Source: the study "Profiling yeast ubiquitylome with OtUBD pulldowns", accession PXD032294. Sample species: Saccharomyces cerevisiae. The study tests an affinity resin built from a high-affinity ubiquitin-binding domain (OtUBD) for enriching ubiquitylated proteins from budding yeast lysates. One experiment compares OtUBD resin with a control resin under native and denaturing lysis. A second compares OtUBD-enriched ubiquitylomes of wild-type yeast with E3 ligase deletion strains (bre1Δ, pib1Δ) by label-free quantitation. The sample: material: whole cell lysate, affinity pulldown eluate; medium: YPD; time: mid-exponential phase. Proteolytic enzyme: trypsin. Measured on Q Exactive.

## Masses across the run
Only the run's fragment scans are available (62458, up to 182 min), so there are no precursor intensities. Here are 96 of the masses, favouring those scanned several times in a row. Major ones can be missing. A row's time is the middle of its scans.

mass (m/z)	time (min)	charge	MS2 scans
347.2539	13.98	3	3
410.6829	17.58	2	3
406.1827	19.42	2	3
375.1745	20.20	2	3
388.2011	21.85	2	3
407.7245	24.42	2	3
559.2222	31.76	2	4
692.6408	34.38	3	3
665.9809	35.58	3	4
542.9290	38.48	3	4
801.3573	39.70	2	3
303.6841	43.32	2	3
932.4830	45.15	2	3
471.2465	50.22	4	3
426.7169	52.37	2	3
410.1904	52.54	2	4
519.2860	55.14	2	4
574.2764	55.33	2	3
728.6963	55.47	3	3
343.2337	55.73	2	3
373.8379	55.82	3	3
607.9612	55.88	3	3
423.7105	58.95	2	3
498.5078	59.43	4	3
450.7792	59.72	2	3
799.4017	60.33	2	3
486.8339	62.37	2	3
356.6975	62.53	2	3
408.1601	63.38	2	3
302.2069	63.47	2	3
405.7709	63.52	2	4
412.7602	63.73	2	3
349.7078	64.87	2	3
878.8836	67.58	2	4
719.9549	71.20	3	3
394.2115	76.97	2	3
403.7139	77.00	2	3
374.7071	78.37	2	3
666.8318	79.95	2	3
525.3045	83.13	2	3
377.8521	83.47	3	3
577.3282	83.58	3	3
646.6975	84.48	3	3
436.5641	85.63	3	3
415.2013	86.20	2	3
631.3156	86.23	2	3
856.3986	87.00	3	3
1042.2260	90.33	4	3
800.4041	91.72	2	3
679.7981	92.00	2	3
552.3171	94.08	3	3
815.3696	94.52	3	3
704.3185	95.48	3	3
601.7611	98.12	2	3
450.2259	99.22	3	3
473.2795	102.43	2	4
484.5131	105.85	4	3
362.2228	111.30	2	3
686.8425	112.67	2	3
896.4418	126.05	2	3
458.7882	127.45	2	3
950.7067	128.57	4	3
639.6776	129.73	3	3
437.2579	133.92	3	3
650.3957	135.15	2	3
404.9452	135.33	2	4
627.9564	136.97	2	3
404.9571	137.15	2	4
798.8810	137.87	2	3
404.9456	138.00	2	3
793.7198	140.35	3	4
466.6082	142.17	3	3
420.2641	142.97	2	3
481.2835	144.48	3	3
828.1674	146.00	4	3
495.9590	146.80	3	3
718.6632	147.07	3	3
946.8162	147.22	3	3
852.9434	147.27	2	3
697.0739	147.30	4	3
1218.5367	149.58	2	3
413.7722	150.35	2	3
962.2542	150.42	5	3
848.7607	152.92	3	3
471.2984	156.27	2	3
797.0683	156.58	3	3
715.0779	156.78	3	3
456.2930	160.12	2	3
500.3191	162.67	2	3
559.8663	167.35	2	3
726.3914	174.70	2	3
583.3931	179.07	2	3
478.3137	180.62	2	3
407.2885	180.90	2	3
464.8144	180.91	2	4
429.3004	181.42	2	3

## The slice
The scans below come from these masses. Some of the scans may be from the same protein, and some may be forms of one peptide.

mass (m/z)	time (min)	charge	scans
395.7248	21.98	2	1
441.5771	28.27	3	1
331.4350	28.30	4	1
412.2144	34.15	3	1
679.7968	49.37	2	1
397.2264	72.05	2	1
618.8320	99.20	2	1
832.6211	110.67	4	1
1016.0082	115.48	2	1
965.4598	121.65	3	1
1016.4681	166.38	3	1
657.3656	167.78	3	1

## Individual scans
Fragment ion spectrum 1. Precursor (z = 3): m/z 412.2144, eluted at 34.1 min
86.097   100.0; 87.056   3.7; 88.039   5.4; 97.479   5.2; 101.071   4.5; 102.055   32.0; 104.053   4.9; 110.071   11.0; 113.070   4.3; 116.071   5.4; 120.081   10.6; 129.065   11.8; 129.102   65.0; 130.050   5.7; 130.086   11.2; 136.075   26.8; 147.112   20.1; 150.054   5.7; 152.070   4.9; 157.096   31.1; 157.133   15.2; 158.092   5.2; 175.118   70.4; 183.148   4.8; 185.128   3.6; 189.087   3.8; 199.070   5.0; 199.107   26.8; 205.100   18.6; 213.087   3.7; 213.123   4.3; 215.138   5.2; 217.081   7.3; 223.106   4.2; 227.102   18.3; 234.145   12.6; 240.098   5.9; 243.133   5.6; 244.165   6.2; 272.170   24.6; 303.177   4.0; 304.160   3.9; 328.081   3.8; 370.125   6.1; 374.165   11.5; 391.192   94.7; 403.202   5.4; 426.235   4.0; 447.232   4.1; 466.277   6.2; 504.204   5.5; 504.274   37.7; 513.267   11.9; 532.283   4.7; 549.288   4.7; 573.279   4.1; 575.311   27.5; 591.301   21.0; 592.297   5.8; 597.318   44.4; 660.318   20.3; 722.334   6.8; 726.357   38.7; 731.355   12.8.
Assignment: KVSESEAISER [very strong, 99%]
Matched peaks:
imm(L/I) 86.097
imm(E) 102.055
y1-NH3 158.092
y1 175.118
y2 304.160
y3-NH3 374.165
y3 391.192
b4-H2O 426.235
y4 504.274
b5-H2O 513.267
y5 575.311
b6 660.318
b7 731.355

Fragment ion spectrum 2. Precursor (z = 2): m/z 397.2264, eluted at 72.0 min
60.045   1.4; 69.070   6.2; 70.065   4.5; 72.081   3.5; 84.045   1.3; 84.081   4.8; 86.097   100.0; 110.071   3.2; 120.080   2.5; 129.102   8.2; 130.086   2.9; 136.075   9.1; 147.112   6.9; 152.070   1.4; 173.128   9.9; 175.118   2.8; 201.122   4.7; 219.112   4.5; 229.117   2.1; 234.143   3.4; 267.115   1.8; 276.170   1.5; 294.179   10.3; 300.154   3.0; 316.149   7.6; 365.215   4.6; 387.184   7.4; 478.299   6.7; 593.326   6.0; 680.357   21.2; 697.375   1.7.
Assignment: ISDLAFK [very strong, 99%]
Matched peaks:
imm(S) 60.045
imm(K-NH3) 84.081
imm(L/I) 86.097
imm(F) 120.080
y1-H2O 129.102
y1-NH3 130.086
y1 147.112
a2 173.128
b2 201.122
AF internal 219.112
DL internal 229.117
y2-H2O 276.170
y2 294.179
DLA internal 300.154
b3 316.149
y3 365.215
SDLA internal 387.184
y4 478.299
y5 593.326
y6 680.357

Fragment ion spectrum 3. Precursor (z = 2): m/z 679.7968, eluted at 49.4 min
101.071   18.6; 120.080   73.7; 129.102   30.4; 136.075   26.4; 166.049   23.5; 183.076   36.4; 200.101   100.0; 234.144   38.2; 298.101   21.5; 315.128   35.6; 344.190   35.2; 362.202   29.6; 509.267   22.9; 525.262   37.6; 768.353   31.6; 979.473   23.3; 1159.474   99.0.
Assignment: AQDFENEYQSK [very strong, 99%]
Matched peaks:
imm(Q) 101.071
imm(F) 120.080
y1-H2O 129.102
imm(Y) 136.075
b2-NH3 183.076
b2 200.101
y2 234.144
b3-NH3 298.101
b3 315.128
y3-H2O 344.190
y3 362.202
y4 525.262
y6 768.353
y9 1159.474

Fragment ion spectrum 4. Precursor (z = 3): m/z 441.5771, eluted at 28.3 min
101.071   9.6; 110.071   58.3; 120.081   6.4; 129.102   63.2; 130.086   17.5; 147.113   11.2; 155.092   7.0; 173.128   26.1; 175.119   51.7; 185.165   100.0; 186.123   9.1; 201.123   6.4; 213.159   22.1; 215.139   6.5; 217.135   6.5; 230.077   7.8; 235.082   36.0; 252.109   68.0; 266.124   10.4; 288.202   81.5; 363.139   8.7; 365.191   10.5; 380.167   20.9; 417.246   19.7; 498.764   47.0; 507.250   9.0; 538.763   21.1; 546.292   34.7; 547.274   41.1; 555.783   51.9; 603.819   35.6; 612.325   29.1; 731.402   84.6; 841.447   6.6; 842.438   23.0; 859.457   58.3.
Assignment: VLNHQGKEEIR [very strong, 99%]
Matched peaks:
imm(Q) 101.071
imm(H) 110.071
y1 175.119
a2 185.165
GK internal 186.123
b2 213.159
NH internal 252.109
HQ internal 266.124
y2 288.202
LNH internal 365.191
NHQ internal 380.167
y3 417.246
y8(2+) 498.764
y4 546.292
y9-NH3(2+) 547.274
y9(2+) 555.783
y10-NH3(2+) 603.819
y10(2+) 612.325
y6 731.402
y7-H2O 841.447
y7-NH3 842.438
y7 859.457

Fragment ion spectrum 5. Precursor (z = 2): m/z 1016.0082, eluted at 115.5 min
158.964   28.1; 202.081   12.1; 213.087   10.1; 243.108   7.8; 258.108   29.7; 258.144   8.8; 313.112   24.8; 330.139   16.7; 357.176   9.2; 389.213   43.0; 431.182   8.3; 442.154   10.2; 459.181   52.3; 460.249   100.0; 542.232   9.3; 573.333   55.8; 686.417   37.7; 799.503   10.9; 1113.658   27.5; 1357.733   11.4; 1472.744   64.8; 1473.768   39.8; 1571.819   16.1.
Assignment: no confident match

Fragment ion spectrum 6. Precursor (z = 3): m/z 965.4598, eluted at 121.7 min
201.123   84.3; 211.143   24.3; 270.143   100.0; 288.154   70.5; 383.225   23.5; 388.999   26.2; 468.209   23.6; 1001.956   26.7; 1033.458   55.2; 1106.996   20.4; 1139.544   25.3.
Assignment: SLSISEPIPIASNSHTMGSLTDDAM(ox)SSK with an M+2 precursor [very weak, 35%]; alternatively SLSISEPIPIASNSHTM(ox)GSLTDDAMSSK with an M+2 precursor [very weak, 20%]
Localization is not certain.
Matched peaks (best match):
b2 201.123
PI internal 211.143
b3-H2O 270.143
b3 288.154
b4-H2O 383.225
y4 468.209
y20(2+) 1033.458

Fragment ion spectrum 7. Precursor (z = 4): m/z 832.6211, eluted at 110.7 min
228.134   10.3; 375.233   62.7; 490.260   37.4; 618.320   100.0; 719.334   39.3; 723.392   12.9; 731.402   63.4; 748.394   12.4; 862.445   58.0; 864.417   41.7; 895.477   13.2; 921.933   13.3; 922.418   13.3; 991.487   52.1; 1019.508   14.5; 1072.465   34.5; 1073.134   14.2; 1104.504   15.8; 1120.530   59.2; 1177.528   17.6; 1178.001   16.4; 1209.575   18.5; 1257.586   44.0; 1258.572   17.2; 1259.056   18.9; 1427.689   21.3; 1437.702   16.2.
Assignment: LSESEQHYFNSYDHYGIHEEMLQDTVR [very strong, 99%]
Matched peaks:
y3 375.233
y4 490.260
y5 618.320
y6 731.402
y7 862.445
y14(2+) 864.417
y15(2+) 921.933
y8 991.487
y9 1120.530
y19(2+) 1177.528
y10 1257.586
y20(2+) 1259.056
y12 1427.689

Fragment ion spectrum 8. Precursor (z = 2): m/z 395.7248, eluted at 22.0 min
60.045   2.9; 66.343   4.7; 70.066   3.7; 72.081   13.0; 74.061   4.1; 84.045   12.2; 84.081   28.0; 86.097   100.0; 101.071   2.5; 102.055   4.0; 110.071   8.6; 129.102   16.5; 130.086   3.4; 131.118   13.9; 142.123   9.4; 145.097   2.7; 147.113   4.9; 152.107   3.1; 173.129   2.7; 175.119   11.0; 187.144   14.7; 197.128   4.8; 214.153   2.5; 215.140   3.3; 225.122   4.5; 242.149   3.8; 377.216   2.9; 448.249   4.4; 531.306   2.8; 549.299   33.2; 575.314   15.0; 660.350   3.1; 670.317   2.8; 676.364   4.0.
Assignment: LQTATTR [strong, 90%]
Matched peaks:
imm(T) 74.061
imm(Q-NH3) 84.045
imm(L/I) 86.097
imm(Q) 101.071
y1 175.119
a2 214.153
b2-NH3 225.122
b2 242.149
y3 377.216
y4 448.249
y5 549.299

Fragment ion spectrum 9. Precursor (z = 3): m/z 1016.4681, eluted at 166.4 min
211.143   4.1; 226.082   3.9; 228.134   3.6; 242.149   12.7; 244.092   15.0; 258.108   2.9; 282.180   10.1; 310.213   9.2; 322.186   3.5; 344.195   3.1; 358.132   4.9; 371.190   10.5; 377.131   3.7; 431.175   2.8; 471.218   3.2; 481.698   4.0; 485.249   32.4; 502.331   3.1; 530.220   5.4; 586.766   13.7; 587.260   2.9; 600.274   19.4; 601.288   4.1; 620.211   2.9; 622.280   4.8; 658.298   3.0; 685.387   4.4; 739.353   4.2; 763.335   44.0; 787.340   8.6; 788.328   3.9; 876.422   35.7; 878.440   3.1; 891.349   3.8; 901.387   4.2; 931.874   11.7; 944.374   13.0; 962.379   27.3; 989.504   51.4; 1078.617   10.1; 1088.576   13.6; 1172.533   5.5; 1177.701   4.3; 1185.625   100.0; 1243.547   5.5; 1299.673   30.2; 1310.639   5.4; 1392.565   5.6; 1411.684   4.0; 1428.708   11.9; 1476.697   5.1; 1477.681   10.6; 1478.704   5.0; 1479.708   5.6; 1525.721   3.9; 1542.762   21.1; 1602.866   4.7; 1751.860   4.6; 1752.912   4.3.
Assignment: EALGSM(ox)GNDAPLAC(mmts)LNENPVLLYDYFR [very strong, 98%]
Matched peaks:
PL internal 211.143
NE-H2O internal 226.082
LN internal 228.134
ALG internal 242.149
NE internal 244.092
APL internal 282.180
PVL internal 310.213
y2 322.186
NEN internal 358.132
b4 371.190
C(mmts)LN internal 377.131
PLAC(mmts) internal 431.175
LNEN internal 471.218
y3 485.249
y4 600.274
PLAC(mmts)LN internal 658.298
y5 763.335
y6 876.422
b9 891.349
b10-H2O 944.374
b10 962.379
y7 989.504
y8 1088.576
b12 1172.533
y9 1185.625
b13 1243.547
y10 1299.673
b14 1392.565
y11-NH3 1411.684
y11 1428.708
y12-NH3 1525.721
y12 1542.762

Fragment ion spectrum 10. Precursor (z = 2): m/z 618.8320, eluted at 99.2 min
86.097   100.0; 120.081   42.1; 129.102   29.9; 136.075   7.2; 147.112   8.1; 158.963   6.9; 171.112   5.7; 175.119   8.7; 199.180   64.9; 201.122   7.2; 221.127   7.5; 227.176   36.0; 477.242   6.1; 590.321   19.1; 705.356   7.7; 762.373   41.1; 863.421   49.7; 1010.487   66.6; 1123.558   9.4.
Assignment: ILFTGDLNSTR [very strong, 99%]
Matched peaks:
imm(L/I) 86.097
imm(F) 120.081
y1 175.119
a2 199.180
b2 227.176
y4 477.242
y5 590.321
y6 705.356
y7 762.373
y8 863.421
y9 1010.487
y10 1123.558

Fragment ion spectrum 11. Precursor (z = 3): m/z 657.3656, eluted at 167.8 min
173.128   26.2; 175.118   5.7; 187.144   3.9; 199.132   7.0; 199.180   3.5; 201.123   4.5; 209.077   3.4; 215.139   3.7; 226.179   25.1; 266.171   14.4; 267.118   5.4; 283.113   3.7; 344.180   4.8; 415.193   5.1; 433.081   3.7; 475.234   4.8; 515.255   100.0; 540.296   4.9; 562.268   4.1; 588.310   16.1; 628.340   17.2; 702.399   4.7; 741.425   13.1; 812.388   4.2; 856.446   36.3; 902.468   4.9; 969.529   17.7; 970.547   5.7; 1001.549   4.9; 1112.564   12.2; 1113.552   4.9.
Assignment: FVNNIISNVLDLIPNER [strong, 90%]
Matched peaks:
IS-CO internal 173.128
y1 175.118
IS internal 201.123
b4 475.234
y4 515.255
b5 588.310
y5 628.340
y6 741.425
y7 856.446
b8 902.468
y8 969.529
b9 1001.549

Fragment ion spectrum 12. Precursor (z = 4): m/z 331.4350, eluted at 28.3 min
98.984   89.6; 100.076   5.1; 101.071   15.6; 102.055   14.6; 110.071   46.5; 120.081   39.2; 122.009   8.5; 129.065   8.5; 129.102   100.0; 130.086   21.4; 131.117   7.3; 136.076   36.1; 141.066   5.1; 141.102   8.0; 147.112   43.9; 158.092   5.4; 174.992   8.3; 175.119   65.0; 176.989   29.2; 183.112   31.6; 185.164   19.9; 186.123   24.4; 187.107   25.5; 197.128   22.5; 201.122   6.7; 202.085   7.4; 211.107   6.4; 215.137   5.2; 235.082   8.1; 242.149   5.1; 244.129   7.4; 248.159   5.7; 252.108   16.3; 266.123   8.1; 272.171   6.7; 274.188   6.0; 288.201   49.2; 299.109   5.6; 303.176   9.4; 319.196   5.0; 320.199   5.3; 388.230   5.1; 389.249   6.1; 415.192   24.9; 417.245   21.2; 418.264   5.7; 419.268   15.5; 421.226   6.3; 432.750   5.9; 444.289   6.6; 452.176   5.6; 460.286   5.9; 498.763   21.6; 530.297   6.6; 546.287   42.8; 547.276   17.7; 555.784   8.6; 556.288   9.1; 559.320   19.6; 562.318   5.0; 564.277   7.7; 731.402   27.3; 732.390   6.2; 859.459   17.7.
The same neutral mass as scan 4, at another charge and at about the same time. Recurring here: that scan's y1, y2, y3, y4, y6, y7, y8(2+) and y9(2+).
Assignment: VLNHQGKEEIR [very strong, 99%]
Matched peaks:
imm(Q) 101.071
imm(E) 102.055
imm(H) 110.071
y1-NH3 158.092
y1 175.119
a2 185.164
y2 288.201
y3 417.245
y7-H2O(2+) 421.226
y8(2+) 498.763
y4 546.287
y9-NH3(2+) 547.276
y9(2+) 555.784
y9(2+) iso1 556.288
y6 731.402
y7 859.459

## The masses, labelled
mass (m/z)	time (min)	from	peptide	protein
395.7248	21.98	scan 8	LQTATTR	YMC2
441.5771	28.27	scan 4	VLNHQGKEEIR	ADE6
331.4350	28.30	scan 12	VLNHQGKEEIR	ADE6
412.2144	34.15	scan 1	KVSESEAISER	BEM2
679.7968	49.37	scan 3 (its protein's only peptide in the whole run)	AQDFENEYQSK	WSC4 (rests on one peptide)
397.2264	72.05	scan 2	ISDLAFK	HMT1
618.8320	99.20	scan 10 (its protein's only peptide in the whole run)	ILFTGDLNSTR	NGL1 (rests on one peptide)
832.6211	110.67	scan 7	LSESEQHYFNSYDHYGIHEEMLQDTVR	HMT1
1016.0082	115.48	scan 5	not assigned	-
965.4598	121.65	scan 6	SLSISEPIPIASNSHTMGSLTDDAM(ox)SSK with an M+2 precursor (only a guess)	BEM2, if the peptide is right
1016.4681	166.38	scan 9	EALGSM(ox)GNDAPLAC(mmts)LNENPVLLYDYFR	GLT1
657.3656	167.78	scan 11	FVNNIISNVLDLIPNER	BEM2

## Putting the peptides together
- Scans 1 and 11: 2 peptides of GTPase-activating protein BEM2/IPL2 (BEM2, P39960). These scans cover residues 1650-1666 and 1706-1716 of its 2167 residues. Scan 6 may belong here too.
- Scans 2 and 7: 2 peptides of Protein arginine N-methyltransferase 1 (HMT1, P38074). These scans cover residues 16-42 and 232-238 of its 348 residues.